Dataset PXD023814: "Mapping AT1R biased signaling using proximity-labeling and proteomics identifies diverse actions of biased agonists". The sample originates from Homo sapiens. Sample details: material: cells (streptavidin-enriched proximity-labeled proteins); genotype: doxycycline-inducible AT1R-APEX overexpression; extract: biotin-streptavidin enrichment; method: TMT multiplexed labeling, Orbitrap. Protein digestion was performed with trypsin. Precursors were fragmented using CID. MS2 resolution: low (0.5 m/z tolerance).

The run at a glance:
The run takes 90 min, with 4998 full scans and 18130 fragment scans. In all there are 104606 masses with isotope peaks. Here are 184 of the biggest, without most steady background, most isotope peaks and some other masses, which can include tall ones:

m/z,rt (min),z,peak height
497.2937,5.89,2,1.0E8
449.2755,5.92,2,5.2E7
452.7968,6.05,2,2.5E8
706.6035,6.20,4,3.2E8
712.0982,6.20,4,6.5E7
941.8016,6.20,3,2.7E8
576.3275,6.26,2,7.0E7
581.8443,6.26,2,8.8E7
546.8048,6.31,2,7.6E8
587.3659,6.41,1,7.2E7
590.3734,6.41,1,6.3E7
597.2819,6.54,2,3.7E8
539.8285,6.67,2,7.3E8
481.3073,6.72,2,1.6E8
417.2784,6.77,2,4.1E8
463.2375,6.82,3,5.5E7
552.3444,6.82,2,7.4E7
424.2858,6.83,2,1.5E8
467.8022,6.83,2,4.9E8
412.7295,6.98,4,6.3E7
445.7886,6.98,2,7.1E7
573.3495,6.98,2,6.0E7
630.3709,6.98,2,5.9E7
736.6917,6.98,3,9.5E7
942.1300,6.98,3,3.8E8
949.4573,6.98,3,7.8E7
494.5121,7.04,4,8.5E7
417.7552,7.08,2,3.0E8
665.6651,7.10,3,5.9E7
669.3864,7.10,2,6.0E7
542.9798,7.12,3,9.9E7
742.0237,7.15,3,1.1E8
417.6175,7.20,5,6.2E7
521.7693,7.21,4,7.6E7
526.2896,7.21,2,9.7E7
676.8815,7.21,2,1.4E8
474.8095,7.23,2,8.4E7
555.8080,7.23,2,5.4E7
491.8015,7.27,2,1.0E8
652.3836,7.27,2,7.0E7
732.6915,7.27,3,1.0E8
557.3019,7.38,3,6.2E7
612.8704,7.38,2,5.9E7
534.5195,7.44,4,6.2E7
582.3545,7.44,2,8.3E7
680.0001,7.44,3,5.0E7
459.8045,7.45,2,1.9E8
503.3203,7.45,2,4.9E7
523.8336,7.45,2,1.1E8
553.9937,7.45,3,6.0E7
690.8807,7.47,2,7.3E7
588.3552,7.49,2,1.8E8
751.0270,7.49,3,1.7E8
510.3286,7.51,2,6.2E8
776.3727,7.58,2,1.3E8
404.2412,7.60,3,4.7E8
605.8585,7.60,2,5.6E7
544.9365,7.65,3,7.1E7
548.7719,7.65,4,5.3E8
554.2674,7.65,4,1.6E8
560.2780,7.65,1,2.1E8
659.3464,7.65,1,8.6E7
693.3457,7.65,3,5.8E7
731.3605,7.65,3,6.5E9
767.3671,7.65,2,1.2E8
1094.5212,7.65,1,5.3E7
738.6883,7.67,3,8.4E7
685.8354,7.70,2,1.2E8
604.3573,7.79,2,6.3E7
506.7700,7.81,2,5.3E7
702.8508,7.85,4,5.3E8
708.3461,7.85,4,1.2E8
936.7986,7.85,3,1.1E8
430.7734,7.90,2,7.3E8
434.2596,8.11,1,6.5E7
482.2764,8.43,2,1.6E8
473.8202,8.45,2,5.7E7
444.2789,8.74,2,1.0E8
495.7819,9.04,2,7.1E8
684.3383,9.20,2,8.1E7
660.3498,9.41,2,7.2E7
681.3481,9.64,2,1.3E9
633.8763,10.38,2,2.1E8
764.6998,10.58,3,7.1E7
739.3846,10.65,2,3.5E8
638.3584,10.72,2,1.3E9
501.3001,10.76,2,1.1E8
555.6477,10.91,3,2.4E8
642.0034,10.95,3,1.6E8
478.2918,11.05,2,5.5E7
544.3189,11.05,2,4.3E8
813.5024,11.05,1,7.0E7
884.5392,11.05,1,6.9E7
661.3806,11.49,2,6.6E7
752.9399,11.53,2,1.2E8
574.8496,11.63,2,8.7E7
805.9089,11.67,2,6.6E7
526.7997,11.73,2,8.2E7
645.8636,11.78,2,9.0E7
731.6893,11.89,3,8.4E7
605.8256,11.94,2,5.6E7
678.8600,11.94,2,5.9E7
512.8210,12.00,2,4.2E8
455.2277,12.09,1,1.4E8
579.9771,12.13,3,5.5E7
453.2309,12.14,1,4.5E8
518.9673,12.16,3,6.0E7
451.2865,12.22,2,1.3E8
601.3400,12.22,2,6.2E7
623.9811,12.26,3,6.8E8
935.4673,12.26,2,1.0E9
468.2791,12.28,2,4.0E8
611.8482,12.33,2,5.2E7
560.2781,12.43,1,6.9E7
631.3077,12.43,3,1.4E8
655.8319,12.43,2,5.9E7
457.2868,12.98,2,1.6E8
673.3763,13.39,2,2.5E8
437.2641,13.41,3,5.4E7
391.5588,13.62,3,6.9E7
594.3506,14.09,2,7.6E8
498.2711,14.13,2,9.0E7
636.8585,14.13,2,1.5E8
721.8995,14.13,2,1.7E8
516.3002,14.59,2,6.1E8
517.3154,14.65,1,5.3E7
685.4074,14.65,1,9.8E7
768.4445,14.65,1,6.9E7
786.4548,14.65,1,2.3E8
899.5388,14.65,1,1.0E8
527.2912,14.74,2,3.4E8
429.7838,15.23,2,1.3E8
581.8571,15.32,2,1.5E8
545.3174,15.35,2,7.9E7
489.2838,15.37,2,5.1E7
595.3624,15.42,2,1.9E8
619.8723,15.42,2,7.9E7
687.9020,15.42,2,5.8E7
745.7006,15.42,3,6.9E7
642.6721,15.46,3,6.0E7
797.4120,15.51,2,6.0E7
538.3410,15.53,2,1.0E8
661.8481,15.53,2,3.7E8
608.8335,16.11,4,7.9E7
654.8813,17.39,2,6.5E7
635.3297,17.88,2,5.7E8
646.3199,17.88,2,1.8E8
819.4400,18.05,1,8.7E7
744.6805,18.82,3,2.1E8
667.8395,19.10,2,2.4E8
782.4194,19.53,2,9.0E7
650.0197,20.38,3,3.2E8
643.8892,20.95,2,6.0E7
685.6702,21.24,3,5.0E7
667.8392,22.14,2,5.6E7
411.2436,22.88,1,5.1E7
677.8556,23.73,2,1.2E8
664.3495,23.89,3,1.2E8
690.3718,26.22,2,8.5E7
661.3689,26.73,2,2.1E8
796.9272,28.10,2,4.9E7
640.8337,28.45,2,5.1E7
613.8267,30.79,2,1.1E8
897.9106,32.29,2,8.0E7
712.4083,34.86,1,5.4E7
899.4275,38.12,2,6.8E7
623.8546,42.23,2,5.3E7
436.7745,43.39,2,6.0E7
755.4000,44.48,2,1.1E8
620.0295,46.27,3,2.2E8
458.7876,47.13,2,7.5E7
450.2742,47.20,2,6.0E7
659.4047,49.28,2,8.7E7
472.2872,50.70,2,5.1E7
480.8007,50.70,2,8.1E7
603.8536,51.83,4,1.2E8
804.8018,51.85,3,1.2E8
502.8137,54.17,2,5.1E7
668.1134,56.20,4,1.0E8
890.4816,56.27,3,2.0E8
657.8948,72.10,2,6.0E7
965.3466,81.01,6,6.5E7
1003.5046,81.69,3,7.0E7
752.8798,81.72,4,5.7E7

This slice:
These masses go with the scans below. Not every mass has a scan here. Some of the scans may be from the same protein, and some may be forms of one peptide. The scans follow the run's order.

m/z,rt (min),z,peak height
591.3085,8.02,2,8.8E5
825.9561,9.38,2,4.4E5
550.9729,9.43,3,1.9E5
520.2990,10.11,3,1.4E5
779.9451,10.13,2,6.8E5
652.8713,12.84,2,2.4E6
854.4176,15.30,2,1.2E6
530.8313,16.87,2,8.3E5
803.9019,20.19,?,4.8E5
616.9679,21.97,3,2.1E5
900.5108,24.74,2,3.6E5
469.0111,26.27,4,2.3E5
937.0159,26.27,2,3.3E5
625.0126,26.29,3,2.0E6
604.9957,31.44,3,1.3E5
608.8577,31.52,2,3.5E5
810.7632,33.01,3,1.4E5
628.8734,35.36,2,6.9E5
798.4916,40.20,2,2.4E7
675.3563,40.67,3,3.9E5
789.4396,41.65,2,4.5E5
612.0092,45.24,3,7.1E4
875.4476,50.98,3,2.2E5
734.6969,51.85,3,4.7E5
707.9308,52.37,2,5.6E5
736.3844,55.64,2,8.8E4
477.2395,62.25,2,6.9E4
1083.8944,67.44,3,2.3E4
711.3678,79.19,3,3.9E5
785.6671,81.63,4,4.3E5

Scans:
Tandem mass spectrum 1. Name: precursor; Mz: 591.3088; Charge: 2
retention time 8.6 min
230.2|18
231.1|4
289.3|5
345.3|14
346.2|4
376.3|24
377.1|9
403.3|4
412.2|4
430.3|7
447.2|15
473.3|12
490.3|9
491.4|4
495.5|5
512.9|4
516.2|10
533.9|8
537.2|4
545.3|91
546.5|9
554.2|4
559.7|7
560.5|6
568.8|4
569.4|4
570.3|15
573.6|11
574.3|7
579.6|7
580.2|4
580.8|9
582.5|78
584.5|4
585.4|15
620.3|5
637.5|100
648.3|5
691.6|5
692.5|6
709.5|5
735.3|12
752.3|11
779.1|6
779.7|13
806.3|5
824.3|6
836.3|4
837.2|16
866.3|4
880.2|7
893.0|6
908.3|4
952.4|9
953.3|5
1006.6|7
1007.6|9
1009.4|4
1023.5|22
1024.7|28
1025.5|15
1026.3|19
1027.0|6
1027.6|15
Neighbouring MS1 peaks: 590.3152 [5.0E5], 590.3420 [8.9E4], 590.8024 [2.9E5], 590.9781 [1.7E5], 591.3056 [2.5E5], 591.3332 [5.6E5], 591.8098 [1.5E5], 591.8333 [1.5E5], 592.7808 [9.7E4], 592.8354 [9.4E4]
Best hit: (+229.16)-SIDFSGGNR, 99%
From: Low-density lipoprotein receptor-related protein 8 (LRP8, Q14114)
Assignments:
346.2 → y3
403.3 → y4
430.3 → b2
473.3 → y5-17
490.3 → y5
491.4 → y5 isotope
545.3 → b3
546.5 → b3 isotope
582.5 → precursor-18(2+)
620.3 → y6-17
637.5 → y6
692.5 → b4
735.3 → y7-17
752.3 → y7
836.3 → b6
1007.6 → b8

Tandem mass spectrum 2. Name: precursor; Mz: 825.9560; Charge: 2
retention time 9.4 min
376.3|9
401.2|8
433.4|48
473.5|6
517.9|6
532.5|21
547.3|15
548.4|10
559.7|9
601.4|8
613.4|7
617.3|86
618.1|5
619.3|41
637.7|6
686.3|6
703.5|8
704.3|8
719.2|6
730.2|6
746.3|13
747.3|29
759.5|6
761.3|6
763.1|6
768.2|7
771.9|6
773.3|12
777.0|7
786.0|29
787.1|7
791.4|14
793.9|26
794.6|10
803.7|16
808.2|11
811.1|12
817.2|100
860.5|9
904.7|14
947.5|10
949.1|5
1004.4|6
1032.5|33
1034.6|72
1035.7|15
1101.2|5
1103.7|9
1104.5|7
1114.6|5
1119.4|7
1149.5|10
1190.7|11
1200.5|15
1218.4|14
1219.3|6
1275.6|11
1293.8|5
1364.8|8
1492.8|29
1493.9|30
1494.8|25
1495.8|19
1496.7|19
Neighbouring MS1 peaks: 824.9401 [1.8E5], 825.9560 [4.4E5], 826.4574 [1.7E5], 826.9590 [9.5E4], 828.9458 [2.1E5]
Best hit: (+229.16)-GNTDSSLQSVGK(+229.16), 99%
From: A-kinase anchor protein 13 (AKAP13, Q12802)
Assignments:
376.3 → y1
401.2 → b2
433.4 → y2
517.9 → y8(2+)
532.5 → y3
601.4 → y4-18
617.3 → b4
619.3 → y4
686.3 → b5-18
704.3 → b5
747.3 → y5
773.3 → b6-18
791.4 → b6
817.2 → precursor-18(2+)
860.5 → y6
904.7 → b7
947.5 → y7
1032.5 → b8
1034.6 → y8
1035.7 → y8 isotope
1149.5 → y9
1190.7 → a10
1200.5 → b10-18
1218.4 → b10
1219.3 → b10 isotope
1275.6 → b11
1364.8 → y11

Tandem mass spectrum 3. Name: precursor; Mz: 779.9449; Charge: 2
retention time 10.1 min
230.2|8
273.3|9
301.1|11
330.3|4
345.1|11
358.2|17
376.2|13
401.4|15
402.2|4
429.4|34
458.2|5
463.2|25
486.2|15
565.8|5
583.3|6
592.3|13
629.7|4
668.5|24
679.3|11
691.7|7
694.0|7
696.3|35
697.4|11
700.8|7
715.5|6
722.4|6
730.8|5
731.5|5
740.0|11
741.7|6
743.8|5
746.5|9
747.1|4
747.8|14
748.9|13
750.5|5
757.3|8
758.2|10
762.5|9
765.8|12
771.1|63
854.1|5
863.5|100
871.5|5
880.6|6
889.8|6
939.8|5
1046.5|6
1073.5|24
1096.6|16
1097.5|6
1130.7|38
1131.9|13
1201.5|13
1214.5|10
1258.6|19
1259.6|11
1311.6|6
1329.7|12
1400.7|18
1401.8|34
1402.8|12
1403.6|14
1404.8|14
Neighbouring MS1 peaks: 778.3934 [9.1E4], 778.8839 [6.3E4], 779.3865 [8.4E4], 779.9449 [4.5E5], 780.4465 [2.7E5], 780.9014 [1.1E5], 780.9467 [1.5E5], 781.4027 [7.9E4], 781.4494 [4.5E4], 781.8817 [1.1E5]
Best hit: (+229.16)-AGAGPLPSSESK(+229.16), 99%
From: WD repeat-containing protein WRAP73 (WRAP73, Q9P2S5)
Assignments:
273.3 → a1
301.1 → b1
330.3 → a2
358.2 → b2
376.2 → y1
401.4 → a3
429.4 → b3
458.2 → a4
463.2 → y2
486.2 → b4
565.8 → y9(2+)
583.3 → b5
592.3 → y3
629.7 → y11(2+)
679.3 → y4
696.3 → b6
697.4 → b6 isotope
771.1 → precursor-18(2+)
863.5 → y6
880.6 → b8
1073.5 → y8
1096.6 → b10
1097.5 → b10 isotope
1130.7 → y9
1131.9 → y9 isotope
1201.5 → y10
1258.6 → y11
1259.6 → y11 isotope

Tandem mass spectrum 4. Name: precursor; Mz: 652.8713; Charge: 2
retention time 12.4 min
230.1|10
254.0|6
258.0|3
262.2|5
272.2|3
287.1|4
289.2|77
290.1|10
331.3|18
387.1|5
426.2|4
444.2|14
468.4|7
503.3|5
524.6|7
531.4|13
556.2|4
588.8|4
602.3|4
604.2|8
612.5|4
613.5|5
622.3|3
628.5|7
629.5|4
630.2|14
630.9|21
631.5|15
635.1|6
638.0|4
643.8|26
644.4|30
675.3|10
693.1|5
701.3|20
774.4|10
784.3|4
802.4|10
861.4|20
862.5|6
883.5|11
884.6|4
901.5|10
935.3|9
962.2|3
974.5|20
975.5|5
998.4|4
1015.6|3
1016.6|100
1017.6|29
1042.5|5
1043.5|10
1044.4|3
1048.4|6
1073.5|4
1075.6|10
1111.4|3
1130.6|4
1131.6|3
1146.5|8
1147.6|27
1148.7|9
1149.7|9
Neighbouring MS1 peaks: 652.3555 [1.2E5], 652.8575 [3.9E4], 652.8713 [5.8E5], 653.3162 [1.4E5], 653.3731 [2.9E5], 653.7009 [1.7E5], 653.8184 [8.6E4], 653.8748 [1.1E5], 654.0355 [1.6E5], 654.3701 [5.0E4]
Best hit: (+229.16)-TISVATVDGGR, 99%
From: Low-density lipoprotein receptor-related protein 8 (LRP8, Q14114)
Assignments:
289.2 → y3
331.3 → b1
387.1 → y4-17
426.2 → b2-18
444.2 → b2
531.4 → b3
602.3 → a4
604.2 → y6
612.5 → b4-18
630.2 → b4
643.8 → precursor-18(2+)
675.3 → y7
701.3 → b5
774.4 → y8
802.4 → b6
861.4 → y9
862.5 → y9 isotope
883.5 → b7-18
884.6 → b7-18 isotope
901.5 → b7
974.5 → y10
975.5 → y10 isotope
1016.6 → b8
1017.6 → b8 isotope
1073.5 → b9
1130.6 → b10
1131.6 → b10 isotope

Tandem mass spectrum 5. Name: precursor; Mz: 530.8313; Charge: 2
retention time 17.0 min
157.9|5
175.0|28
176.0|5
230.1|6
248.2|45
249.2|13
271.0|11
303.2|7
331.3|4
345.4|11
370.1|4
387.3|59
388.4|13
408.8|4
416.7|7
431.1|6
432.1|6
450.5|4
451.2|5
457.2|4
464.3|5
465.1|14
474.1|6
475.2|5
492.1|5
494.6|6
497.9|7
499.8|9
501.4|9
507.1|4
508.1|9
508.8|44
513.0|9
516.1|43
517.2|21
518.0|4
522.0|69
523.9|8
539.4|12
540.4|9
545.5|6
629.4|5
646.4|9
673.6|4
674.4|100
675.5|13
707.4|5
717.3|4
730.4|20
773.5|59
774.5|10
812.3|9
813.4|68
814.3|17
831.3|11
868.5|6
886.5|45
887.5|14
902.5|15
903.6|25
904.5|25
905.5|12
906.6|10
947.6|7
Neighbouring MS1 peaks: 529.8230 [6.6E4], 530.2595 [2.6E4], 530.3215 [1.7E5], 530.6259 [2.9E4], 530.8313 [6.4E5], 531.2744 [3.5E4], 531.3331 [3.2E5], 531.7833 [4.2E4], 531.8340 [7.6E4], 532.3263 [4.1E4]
Best hit: (+229.16)-TTLEVLR, 99%
From: Sperm-associated antigen 5 (SPAG5, Q96R06)
Assignments:
175.0 → y1
303.2 → a1
331.3 → b1
387.3 → y3
388.4 → y3 isotope
516.1 → y4
522.0 → precursor-18(2+)
545.5 → b3
629.4 → y5
646.4 → a4
674.4 → b4
675.5 → b4 isotope
730.4 → y6
773.5 → b5
774.5 → b5 isotope
868.5 → b6-18
886.5 → b6
887.5 → b6 isotope

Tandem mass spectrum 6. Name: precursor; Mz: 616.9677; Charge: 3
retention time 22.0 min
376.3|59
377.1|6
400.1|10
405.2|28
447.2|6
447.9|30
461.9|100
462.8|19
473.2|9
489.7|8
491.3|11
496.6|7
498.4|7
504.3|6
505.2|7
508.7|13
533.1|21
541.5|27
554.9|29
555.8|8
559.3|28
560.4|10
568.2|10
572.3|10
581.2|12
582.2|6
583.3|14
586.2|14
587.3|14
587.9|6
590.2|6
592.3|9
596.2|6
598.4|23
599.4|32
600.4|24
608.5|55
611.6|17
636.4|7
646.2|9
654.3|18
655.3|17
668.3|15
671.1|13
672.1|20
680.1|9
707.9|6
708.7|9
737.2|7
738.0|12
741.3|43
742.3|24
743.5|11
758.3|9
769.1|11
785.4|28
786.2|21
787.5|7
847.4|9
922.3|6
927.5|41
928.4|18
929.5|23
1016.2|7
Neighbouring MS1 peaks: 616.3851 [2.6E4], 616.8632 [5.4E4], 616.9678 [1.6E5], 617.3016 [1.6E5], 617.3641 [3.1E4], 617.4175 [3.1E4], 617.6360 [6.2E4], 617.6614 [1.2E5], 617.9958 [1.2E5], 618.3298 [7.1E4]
Best hit: (+229.16)-DTLPEHWSYGVC(+57.02)R, 99%
From: Pleckstrin homology domain-containing family A member 7 (PLEKHA7, Q6IQ23)
Assignments:
461.9 → b6(2+)
473.2 → y4-18
491.3 → y4
554.9 → b7(2+)
559.3 → b3
560.4 → b3 isotope
598.4 → b8(2+)
654.3 → y5
741.3 → y6
742.3 → y6 isotope
785.4 → b5
927.5 → y7
928.4 → y7 isotope

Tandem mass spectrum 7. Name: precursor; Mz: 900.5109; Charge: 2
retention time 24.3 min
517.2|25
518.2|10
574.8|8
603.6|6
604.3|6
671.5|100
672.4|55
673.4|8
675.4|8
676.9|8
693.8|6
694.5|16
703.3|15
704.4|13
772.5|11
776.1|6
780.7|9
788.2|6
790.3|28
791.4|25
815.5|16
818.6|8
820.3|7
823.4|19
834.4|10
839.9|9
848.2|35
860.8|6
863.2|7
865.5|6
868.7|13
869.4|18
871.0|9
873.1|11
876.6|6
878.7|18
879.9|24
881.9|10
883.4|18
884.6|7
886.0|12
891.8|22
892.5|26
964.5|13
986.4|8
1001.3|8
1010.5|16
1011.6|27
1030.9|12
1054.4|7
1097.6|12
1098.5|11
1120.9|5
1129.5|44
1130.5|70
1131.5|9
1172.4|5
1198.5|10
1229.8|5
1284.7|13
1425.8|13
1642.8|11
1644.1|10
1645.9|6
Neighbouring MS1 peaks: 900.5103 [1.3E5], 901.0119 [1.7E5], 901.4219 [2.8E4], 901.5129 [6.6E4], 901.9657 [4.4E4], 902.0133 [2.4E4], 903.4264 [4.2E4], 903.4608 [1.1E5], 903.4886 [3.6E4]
Best hit: (+229.16)-TADSVSPLEPPTK(+229.16), 99%
From: Synergin gamma (SYNRG, Q9UMZ2)
Assignments:
517.2 → b3
518.2 → b3 isotope
604.3 → b4
671.5 → y4
672.4 → y4 isotope
675.4 → a5
703.3 → b5
790.3 → b6
869.4 → b7-18
1010.5 → y7
1097.6 → y8
1098.5 → y8 isotope
1129.5 → b9

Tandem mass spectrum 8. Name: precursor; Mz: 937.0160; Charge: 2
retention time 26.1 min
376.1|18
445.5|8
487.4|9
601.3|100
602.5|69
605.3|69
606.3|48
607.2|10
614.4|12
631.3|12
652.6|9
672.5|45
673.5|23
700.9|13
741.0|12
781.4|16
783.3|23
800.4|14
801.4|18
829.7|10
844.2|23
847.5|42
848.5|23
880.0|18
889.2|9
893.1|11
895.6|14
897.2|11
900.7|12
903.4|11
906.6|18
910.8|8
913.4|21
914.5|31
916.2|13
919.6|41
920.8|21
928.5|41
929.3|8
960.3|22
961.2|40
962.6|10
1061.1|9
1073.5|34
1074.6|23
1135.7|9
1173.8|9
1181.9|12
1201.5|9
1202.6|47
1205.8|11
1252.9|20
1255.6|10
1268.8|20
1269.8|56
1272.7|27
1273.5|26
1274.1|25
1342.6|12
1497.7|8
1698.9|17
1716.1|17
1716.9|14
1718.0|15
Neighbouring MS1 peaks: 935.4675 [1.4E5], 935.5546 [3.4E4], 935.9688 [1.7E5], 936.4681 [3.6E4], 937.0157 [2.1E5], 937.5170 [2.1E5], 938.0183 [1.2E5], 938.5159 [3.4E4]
Best hit: (+229.16)-MEDQNIIQAPQK(+229.16), 99%
From: WASH complex subunit 2A (WASHC2A, Q641Q2) (or a close relative)
Assignments:
376.1 → y1
487.4 → y2-17
601.3 → y3
605.3 → b3
672.5 → y4
673.5 → y4 isotope
800.4 → y5
847.5 → b5
848.5 → b5 isotope
913.4 → y6
928.5 → precursor-18(2+)
960.3 → b6
1073.5 → b7
1074.6 → b7 isotope
1201.5 → b8
1255.6 → b9-17
1268.8 → y9
1272.7 → b9
1273.5 → b9 isotope
1497.7 → b11

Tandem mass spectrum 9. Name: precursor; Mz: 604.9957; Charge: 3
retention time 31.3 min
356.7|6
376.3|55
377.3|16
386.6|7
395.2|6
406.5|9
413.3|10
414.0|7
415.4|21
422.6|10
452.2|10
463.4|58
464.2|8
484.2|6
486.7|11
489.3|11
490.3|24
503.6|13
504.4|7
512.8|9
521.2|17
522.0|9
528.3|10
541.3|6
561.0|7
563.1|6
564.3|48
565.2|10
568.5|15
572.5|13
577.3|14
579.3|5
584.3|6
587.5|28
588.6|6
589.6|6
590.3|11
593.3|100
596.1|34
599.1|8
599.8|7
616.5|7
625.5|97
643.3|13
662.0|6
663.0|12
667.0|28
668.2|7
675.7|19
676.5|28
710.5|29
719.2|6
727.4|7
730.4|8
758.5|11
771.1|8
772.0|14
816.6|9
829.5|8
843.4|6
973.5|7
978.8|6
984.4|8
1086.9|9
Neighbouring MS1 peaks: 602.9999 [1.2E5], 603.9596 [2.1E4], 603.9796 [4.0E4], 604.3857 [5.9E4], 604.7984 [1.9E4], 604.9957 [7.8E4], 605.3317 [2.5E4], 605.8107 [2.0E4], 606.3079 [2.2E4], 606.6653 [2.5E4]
Best hit: (+229.16)-DVAQSLENYTSK(+229.16), 99%
From: Trafficking protein particle complex subunit 9 (TRAPPC9, Q96Q05)
Assignments:
376.3 → y1
377.3 → y1 isotope
413.3 → b6-18(2+)
422.6 → b6(2+)
463.4 → y2
464.2 → y2 isotope
486.7 → b7(2+)
564.3 → y3
565.2 → y3 isotope
599.1 → precursor-18(3+)
625.5 → b9(2+)
643.3 → b4
667.0 → b10-18(2+)
675.7 → b10(2+)
710.5 → b11-18(2+) or y4-17
727.4 → y4
730.4 → b5
843.4 → b6

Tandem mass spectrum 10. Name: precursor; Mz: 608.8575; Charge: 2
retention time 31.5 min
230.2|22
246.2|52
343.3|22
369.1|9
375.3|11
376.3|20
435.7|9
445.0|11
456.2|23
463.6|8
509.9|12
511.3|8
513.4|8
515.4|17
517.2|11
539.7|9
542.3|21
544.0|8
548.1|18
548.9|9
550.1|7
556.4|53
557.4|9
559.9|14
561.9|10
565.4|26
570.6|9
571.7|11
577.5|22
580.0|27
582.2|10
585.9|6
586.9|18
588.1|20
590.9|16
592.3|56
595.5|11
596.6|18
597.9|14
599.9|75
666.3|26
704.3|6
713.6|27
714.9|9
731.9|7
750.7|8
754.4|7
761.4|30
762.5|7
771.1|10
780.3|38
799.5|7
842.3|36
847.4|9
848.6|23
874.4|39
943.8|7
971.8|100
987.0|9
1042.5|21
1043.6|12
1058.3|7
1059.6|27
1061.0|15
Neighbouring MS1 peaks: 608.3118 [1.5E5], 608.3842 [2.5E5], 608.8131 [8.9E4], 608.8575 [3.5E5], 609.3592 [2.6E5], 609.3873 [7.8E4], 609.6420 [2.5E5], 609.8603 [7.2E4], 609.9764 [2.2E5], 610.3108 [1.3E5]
Best hit: (+229.16)-LLGSLEEAR, 99%
From: Rootletin (CROCC, Q5TZA2)
Assignments:
246.2 → y2
343.3 → b1
375.3 → y3
456.2 → b2
513.4 → b3
599.9 → precursor-18(2+)
704.3 → y6
713.6 → b5
761.4 → y7
762.5 → y7 isotope
842.3 → b6
874.4 → y8
971.8 → b7
1042.5 → b8
1043.6 → b8 isotope

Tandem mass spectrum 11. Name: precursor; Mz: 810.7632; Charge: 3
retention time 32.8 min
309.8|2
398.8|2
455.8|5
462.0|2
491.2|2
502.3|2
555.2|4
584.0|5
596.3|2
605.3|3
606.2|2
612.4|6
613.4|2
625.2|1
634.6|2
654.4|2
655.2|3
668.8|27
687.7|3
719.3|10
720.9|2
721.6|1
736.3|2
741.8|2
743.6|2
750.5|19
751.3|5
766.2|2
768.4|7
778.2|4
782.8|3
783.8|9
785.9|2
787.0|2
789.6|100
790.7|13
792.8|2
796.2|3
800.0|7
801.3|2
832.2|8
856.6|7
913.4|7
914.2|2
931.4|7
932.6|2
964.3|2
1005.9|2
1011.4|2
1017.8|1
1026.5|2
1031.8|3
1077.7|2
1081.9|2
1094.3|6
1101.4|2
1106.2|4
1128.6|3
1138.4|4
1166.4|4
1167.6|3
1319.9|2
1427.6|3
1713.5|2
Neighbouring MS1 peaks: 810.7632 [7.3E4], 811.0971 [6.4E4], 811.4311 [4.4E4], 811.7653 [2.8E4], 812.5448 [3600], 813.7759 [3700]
Best hit: (+229.16)-ERPALNAQGGIYVINPEM(+15.99)GR, 99%
From: Microfibril-associated glycoprotein 3 (MFAP3, P55082)
Assignments:
455.8 → b6(2+)
555.2 → b8(2+)
605.3 → y5
668.8 → b11(2+)
719.3 → y6
750.5 → b12(2+)
768.4 → a5
778.2 → b5-18
796.2 → b5
800.0 → b13(2+)
832.2 → y7
856.6 → b14(2+)
931.4 → y8
1026.5 → b17(2+)
1094.3 → y9
1128.6 → b19(2+)
1166.4 → b9
1167.6 → b9 isotope

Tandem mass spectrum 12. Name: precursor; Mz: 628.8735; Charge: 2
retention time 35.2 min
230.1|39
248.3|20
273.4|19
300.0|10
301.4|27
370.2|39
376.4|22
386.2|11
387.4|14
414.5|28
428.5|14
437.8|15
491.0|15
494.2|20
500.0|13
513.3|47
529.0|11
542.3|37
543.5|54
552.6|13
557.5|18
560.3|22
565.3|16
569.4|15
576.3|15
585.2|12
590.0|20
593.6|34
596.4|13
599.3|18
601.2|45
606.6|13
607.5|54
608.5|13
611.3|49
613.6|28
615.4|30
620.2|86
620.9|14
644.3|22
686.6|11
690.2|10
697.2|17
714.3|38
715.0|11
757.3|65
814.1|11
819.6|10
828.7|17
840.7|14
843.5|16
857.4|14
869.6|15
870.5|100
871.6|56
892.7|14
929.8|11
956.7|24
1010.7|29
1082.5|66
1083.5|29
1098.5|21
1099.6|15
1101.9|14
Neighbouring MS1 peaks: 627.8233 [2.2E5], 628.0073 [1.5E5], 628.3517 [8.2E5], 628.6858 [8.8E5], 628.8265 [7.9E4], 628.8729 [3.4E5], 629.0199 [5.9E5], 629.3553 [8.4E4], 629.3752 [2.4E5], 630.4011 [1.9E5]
Best hit: (+229.16)-ALETILPDR, 99%
From: Ral GTPase-activating protein subunit beta (RALGAPB, Q86X10)
Assignments:
273.4 → a1
301.4 → b1
386.2 → a2
387.4 → y3
414.5 → b2
543.5 → b3
596.4 → y5-17
613.6 → y5
620.2 → precursor-18(2+)
644.3 → b4
714.3 → y6
757.3 → b5
843.5 → y7
870.5 → b6
871.6 → b6 isotope
956.7 → y8
1082.5 → b8
1083.5 → b8 isotope

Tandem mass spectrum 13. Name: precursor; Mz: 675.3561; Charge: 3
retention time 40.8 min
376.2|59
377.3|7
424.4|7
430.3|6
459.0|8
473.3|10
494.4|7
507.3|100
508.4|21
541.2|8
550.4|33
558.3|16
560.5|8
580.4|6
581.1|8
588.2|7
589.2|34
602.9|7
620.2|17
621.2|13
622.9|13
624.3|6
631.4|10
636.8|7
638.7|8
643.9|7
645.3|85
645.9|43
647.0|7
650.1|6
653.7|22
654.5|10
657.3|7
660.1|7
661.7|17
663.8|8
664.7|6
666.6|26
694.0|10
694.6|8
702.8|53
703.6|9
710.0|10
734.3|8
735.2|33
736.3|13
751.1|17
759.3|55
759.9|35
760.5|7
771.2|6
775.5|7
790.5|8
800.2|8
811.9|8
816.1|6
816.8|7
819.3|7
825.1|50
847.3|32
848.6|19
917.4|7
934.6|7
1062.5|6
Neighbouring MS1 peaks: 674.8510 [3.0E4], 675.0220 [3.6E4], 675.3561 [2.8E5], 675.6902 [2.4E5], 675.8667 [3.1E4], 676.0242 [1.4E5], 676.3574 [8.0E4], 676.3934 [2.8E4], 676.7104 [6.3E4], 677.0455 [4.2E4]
Best hit: (+229.16)-ESC(+57.02)QISQNLDIMK(+229.16), 99%
From: Cordon-bleu protein-like 1 (COBLL1, Q53SF7)
Assignments:
376.2 → y1
377.3 → y1 isotope
507.3 → y2
508.4 → y2 isotope
588.2 → b3-18
589.2 → y8(2+) or b8(2+)
620.2 → y3
645.3 → b9(2+)
645.9 → y9(2+)
694.0 → b10-18(2+)
702.8 → b10(2+)
710.0 → y10(2+)
734.3 → b4
735.2 → y4
736.3 → y4 isotope
759.3 → b11(2+)
825.1 → b12(2+)
847.3 → b5
934.6 → b6
1062.5 → b7

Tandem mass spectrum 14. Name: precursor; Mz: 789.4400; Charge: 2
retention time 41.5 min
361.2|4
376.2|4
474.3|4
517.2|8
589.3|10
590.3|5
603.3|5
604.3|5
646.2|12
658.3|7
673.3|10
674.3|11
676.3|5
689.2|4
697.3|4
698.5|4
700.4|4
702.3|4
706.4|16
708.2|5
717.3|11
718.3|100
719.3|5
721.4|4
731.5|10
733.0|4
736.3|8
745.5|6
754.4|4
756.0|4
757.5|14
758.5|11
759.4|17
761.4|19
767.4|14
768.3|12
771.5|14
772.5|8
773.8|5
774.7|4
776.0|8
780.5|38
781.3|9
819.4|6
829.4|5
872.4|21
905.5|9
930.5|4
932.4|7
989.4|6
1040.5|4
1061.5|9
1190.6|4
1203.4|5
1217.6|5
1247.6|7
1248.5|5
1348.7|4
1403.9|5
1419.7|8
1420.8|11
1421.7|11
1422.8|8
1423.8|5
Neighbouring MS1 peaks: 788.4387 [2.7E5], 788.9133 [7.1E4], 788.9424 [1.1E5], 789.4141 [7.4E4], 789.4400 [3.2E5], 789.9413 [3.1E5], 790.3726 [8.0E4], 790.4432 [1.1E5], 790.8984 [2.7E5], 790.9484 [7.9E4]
Best hit: (+229.16)-TGEEILPAYLSR, 99%
From: Ral GTPase-activating protein subunit beta (RALGAPB, Q86X10)
Assignments:
517.2 → b3
646.2 → b4
689.2 → y6-17
706.4 → y6
759.4 → b5
780.5 → precursor-18(2+)
819.4 → y7
872.4 → b6
932.4 → y8
1040.5 → b8
1061.5 → y9
1190.6 → y10
1247.6 → y11
1248.5 → y11 isotope

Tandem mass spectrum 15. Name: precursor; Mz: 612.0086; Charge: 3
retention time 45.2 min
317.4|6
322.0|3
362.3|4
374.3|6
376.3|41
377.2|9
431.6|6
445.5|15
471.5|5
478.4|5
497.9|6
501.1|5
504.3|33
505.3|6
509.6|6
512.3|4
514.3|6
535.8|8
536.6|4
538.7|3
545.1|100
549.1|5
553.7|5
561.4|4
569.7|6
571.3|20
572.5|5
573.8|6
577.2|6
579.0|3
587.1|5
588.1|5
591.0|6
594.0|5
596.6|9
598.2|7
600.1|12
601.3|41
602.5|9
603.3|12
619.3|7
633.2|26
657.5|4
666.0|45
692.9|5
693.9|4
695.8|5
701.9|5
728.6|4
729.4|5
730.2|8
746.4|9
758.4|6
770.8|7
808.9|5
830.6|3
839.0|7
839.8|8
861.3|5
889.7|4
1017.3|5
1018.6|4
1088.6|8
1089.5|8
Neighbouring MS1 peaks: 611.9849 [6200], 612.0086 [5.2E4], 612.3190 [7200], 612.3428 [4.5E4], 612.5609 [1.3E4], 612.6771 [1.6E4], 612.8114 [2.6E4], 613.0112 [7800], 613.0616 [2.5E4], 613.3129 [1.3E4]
Best hit: (+229.16)-QLTADMQALEQK(+229.16), 99%
From: KN motif and ankyrin repeat domain-containing protein 1 (KANK1, Q14678)
Assignments:
376.3 → y1
377.2 → y1 isotope
445.5 → b6(2+)
504.3 → y2
505.3 → y2 isotope
538.7 → y7(2+)
545.1 → b8(2+)
596.6 → y8(2+)
601.3 → b9(2+)
633.2 → y3
666.0 → b10(2+)
730.2 → b11(2+) or y11-18(2+)
746.4 → y4
758.4 → b5
1088.6 → b8

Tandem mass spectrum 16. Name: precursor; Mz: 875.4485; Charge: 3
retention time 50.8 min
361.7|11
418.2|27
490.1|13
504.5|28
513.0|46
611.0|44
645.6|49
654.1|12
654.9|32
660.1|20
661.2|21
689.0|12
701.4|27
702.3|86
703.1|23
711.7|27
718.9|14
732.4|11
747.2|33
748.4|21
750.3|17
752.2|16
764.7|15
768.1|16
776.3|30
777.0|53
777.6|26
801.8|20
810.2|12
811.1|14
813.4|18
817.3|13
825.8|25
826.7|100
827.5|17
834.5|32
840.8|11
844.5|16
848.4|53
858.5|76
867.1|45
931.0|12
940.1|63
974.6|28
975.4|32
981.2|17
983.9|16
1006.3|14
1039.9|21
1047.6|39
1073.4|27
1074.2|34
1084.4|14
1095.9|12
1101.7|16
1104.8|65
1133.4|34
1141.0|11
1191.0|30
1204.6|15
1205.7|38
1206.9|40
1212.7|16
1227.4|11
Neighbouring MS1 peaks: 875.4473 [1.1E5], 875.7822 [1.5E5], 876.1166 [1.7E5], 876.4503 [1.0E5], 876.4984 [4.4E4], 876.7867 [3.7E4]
Best hit: (+229.16)-N(+0.98)GNHVANSPVSIMVVQSEIGDAR, 70%; (+229.16)-NGN(+0.98)HVANSPVSIMVVQSEIGDAR, 15%; (+229.16)-NGNHVAN(+0.98)SPVSIMVVQSEIGDAR, 10%
From: Filamin-B (FLNB, O75369)
Assignments under the best match:
418.2 → y4
513.0 → b8(2+)
611.0 → b10(2+)
660.1 → y6
747.2 → y7
752.2 → b5 or y14(2+)
776.3 → b13(2+)
825.8 → b14(2+)
844.5 → y16(2+)
974.6 → y9 or b17-17(2+)
1047.6 → b18(2+)
1073.4 → y10
1141.0 → y22(2+)
1204.6 → y11

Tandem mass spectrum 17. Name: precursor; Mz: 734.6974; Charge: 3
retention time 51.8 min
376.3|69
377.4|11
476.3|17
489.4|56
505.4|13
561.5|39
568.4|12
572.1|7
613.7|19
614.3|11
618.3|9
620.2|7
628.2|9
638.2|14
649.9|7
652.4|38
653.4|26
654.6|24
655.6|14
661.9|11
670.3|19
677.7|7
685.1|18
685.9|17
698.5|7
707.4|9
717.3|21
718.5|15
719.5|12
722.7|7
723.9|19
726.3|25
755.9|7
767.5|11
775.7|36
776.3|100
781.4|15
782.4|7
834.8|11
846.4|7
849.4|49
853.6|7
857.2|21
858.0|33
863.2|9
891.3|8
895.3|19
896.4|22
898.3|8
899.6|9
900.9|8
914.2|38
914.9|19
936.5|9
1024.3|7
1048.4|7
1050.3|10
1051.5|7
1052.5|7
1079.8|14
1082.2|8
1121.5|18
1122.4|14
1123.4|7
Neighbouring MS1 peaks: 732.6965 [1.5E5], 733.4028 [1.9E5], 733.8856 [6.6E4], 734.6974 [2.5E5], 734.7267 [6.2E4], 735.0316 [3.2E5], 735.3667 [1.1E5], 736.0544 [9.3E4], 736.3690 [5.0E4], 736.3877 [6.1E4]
Best hit: (+229.16)-ESTEMENAWNEYLK(+229.16), 99%
From: Pleckstrin homology domain-containing family A member 7 (PLEKHA7, Q6IQ23)
Assignments:
376.3 → y1
377.4 → y1 isotope
489.4 → y2
561.5 → b8(2+)
652.4 → y3
698.5 → y9(2+)
776.3 → b11(2+)
781.4 → y4
782.4 → y4 isotope
914.2 → b13(2+)
936.5 → b6
1050.3 → b7
1051.5 → b7 isotope
1121.5 → b8
1122.4 → b8 isotope

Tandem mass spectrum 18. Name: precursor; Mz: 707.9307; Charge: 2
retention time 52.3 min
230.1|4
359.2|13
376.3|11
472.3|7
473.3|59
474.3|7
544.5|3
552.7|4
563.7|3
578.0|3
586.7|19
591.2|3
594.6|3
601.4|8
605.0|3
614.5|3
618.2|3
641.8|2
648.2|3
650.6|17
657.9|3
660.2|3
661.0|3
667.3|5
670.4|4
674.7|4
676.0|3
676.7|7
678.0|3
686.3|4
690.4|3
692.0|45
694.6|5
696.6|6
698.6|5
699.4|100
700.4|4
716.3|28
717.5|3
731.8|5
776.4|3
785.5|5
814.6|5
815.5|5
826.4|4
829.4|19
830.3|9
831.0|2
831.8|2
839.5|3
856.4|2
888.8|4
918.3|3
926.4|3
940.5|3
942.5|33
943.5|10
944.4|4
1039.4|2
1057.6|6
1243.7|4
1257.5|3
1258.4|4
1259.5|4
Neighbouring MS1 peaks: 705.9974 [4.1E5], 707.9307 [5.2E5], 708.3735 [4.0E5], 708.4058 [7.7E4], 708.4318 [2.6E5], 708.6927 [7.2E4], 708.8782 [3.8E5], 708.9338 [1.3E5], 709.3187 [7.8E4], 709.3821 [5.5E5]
Best hit: (+229.16)-ELEDLIPK(+229.16), 99%
From: Ankyrin repeat and KH domain-containing protein 1 (ANKHD1, Q8IWZ3)
Assignments:
359.2 → b1
376.3 → y1
473.3 → y2
474.3 → y2 isotope
586.7 → y3
601.4 → b3
699.4 → y4
700.4 → y4 isotope
716.3 → b4
717.5 → b4 isotope
814.6 → y5
829.4 → b5
830.3 → b5 isotope
942.5 → b6

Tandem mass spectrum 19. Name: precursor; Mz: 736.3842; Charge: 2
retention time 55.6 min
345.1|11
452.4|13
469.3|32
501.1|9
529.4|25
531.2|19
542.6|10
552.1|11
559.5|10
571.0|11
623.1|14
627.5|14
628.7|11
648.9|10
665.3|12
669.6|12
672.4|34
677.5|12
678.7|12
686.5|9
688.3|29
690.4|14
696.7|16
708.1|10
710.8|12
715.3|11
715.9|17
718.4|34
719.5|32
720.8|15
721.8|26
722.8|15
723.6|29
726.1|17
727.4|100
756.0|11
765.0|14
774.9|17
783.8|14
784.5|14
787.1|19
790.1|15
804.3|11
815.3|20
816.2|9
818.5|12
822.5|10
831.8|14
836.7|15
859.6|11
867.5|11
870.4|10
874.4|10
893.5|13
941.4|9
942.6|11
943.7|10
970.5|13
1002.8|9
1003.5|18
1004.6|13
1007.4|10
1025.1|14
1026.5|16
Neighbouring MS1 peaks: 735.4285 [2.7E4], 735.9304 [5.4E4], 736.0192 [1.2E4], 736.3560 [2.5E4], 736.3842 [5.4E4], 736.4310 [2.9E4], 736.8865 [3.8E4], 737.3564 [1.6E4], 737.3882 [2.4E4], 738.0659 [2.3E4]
Best hit: (+229.16)-DTLEVSEFFR, 99%
From: Inositol-trisphosphate 3-kinase A (ITPKA, P23677)
Assignments:
345.1 → b1
469.3 → y3
531.2 → a3
688.3 → b4
727.4 → precursor-18(2+)
784.5 → y6
874.4 → b6
1003.5 → b7
1004.6 → b7 isotope
1026.5 → y8

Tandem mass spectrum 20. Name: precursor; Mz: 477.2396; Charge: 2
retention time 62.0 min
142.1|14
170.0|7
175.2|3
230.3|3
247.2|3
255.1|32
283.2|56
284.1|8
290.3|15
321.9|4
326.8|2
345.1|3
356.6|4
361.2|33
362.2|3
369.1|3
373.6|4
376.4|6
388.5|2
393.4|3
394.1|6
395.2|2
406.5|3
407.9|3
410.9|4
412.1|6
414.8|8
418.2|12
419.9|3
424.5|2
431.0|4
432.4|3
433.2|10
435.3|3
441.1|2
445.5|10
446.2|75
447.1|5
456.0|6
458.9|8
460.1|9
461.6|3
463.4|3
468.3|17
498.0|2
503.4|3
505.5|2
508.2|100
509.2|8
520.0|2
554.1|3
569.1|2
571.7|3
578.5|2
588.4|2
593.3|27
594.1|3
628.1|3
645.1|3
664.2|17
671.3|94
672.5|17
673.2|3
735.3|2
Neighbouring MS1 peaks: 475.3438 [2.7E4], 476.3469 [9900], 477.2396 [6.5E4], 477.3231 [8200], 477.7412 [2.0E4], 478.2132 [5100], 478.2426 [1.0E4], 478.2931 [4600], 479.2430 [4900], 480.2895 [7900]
Best hit: no peptide assigned

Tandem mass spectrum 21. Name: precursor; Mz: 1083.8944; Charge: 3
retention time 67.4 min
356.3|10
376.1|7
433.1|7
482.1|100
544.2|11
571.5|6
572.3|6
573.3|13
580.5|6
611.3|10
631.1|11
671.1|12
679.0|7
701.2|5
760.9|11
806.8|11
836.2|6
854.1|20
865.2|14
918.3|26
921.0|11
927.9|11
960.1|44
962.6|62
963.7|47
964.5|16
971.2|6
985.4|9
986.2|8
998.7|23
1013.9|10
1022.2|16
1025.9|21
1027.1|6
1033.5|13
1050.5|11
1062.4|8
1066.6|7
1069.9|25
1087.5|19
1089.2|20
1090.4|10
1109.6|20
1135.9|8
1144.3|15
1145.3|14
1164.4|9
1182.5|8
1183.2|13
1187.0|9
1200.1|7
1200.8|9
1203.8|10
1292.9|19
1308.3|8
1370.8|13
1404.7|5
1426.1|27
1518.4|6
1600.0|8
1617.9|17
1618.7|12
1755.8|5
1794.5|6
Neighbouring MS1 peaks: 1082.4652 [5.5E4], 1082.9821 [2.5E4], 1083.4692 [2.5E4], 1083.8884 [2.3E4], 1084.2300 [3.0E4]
Best hit: (+229.16)-QSVNVESILGNSC(+57.02)DPEEEAPPPVPVK(+229.16), 90%
From: Phosphoprotein associated with glycosphingolipid-enriched microdomains 1 (PAG1, Q9NWQ8)
Assignments:
376.1 → y1
482.1 → y7(2+)
544.2 → b3
572.3 → y3
962.6 → y7
963.7 → y7 isotope
971.2 → b16-18(2+)
1025.9 → y17(2+)
1033.5 → y8
1370.8 → b11
1617.9 → b13
1618.7 → b13 isotope

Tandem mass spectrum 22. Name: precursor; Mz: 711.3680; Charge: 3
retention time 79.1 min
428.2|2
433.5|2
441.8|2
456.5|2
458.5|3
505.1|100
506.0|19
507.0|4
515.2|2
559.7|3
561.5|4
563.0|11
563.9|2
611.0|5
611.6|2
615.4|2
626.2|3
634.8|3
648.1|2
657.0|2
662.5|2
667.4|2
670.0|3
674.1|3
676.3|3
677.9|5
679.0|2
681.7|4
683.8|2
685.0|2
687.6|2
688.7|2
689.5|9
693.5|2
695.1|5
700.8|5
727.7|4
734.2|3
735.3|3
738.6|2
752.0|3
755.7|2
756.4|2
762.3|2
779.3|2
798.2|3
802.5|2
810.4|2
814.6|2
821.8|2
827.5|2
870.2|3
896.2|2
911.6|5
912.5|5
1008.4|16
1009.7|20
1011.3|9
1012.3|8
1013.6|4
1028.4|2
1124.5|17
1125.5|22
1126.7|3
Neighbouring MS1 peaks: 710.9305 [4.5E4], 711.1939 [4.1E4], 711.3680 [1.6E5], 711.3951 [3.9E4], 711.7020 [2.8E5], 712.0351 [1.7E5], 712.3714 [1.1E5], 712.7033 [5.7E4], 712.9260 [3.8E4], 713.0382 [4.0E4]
Best hit: (+229.16)-EEC(+57.02)SFELPPGALDGLLR, 99%
From: Rab11 family-interacting protein 5 (RAB11FIP5, Q9BXF6)
Assignments:
505.1 → y10(2+)
563.0 → b7(2+)
911.6 → y9
1008.4 → y10
1011.3 → b6
1012.3 → b6 isotope
1124.5 → b7

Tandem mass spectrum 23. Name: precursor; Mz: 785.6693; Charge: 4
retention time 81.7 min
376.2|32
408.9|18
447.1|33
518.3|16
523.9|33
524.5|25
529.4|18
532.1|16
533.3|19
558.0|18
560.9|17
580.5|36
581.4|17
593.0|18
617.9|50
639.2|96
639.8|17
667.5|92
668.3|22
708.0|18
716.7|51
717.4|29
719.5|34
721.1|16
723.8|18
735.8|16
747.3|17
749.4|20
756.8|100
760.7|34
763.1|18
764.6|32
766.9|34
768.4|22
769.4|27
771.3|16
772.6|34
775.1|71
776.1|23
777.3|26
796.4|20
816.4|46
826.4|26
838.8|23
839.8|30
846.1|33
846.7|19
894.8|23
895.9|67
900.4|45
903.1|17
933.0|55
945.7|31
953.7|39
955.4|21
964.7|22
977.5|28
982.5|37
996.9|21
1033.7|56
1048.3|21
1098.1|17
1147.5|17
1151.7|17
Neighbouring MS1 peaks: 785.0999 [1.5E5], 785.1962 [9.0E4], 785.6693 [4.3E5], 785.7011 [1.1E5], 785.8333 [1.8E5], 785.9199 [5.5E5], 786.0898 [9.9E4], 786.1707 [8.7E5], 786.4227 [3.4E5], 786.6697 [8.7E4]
Best hit: (+229.16)-SADFVVESIGSEVGSLGFAIEGPSQAK(+229.16), 99%
From: Filamin-B (FLNB, O75369)
Assignments:
376.2 → y1
408.9 → y6(2+)
447.1 → y2
667.5 → y11(2+)
749.4 → b5
796.4 → y14(2+)
816.4 → y6
945.7 → y7
953.7 → y17(2+)
977.5 → b7
982.5 → y18(2+)
1098.1 → b20(2+)

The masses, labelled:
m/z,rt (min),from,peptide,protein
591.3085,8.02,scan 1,(+229.16)-SIDFSGGNR,LRP8
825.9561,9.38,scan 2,(+229.16)-GNTDSSLQSVGK(+229.16),AKAP13
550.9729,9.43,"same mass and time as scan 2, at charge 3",(+229.16)-GNTDSSLQSVGK(+229.16),AKAP13
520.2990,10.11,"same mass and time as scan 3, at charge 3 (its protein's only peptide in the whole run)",(+229.16)-AGAGPLPSSESK(+229.16),WRAP73 (rests on one peptide)
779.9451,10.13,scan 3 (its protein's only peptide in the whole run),(+229.16)-AGAGPLPSSESK(+229.16),WRAP73 (rests on one peptide)
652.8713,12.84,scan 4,(+229.16)-TISVATVDGGR,LRP8
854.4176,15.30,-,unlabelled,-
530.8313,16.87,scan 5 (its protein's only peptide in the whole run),(+229.16)-TTLEVLR,SPAG5 (rests on one peptide)
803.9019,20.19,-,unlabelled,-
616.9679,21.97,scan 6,(+229.16)-DTLPEHWSYGVC(+57.02)R,PLEKHA7
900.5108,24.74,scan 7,(+229.16)-TADSVSPLEPPTK(+229.16),SYNRG
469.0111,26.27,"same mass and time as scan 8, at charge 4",(+229.16)-MEDQNIIQAPQK(+229.16),WASHC2A (or a close relative)
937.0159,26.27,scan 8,(+229.16)-MEDQNIIQAPQK(+229.16),WASHC2A (or a close relative)
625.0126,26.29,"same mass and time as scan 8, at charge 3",(+229.16)-MEDQNIIQAPQK(+229.16),WASHC2A (or a close relative)
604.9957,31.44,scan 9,(+229.16)-DVAQSLENYTSK(+229.16),TRAPPC9
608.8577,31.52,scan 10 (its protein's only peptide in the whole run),(+229.16)-LLGSLEEAR,CROCC (rests on one peptide)
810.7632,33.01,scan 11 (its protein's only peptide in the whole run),(+229.16)-ERPALNAQGGIYVINPEM(+15.99)GR,MFAP3 (rests on one peptide)
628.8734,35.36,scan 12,(+229.16)-ALETILPDR,RALGAPB
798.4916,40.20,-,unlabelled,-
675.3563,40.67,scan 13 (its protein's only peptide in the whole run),(+229.16)-ESC(+57.02)QISQNLDIMK(+229.16),COBLL1 (rests on one peptide)
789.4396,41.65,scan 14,(+229.16)-TGEEILPAYLSR,RALGAPB
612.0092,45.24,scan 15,(+229.16)-QLTADMQALEQK(+229.16),KANK1
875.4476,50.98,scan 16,(+229.16)-N(+0.98)GNHVANSPVSIMVVQSEIGDAR (site uncertain),FLNB
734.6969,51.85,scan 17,(+229.16)-ESTEMENAWNEYLK(+229.16),PLEKHA7
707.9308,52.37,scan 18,(+229.16)-ELEDLIPK(+229.16),ANKHD1
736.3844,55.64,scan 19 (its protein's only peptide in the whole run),(+229.16)-DTLEVSEFFR,ITPKA (rests on one peptide)
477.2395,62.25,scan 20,unlabelled,-
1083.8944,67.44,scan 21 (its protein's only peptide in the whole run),(+229.16)-QSVNVESILGNSC(+57.02)DPEEEAPPPVPVK(+229.16),PAG1 (rests on one peptide)
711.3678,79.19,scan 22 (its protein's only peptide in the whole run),(+229.16)-EEC(+57.02)SFELPPGALDGLLR,RAB11FIP5 (rests on one peptide)
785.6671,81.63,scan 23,(+229.16)-SADFVVESIGSEVGSLGFAIEGPSQAK(+229.16),FLNB

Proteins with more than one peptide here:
- Scans 1 and 4: 2 peptides of Low-density lipoprotein receptor-related protein 8 (LRP8, Q14114). These scans cover residues 520-530 and 610-618 of its 963 residues.
- Scans 6 and 17: 2 peptides of Pleckstrin homology domain-containing family A member 7 (PLEKHA7, Q6IQ23). These scans cover residues 9-21 and 767-780 of its 1121 residues.
- Scans 12 and 14: 2 peptides of Ral GTPase-activating protein subunit beta (RALGAPB, Q86X10). These scans cover residues 529-540 and 588-596 of its 1494 residues.
- Scans 16 and 23: 2 peptides of Filamin-B (FLNB, O75369). These scans cover residues 567-593 and 1981-2003 of its 2602 residues.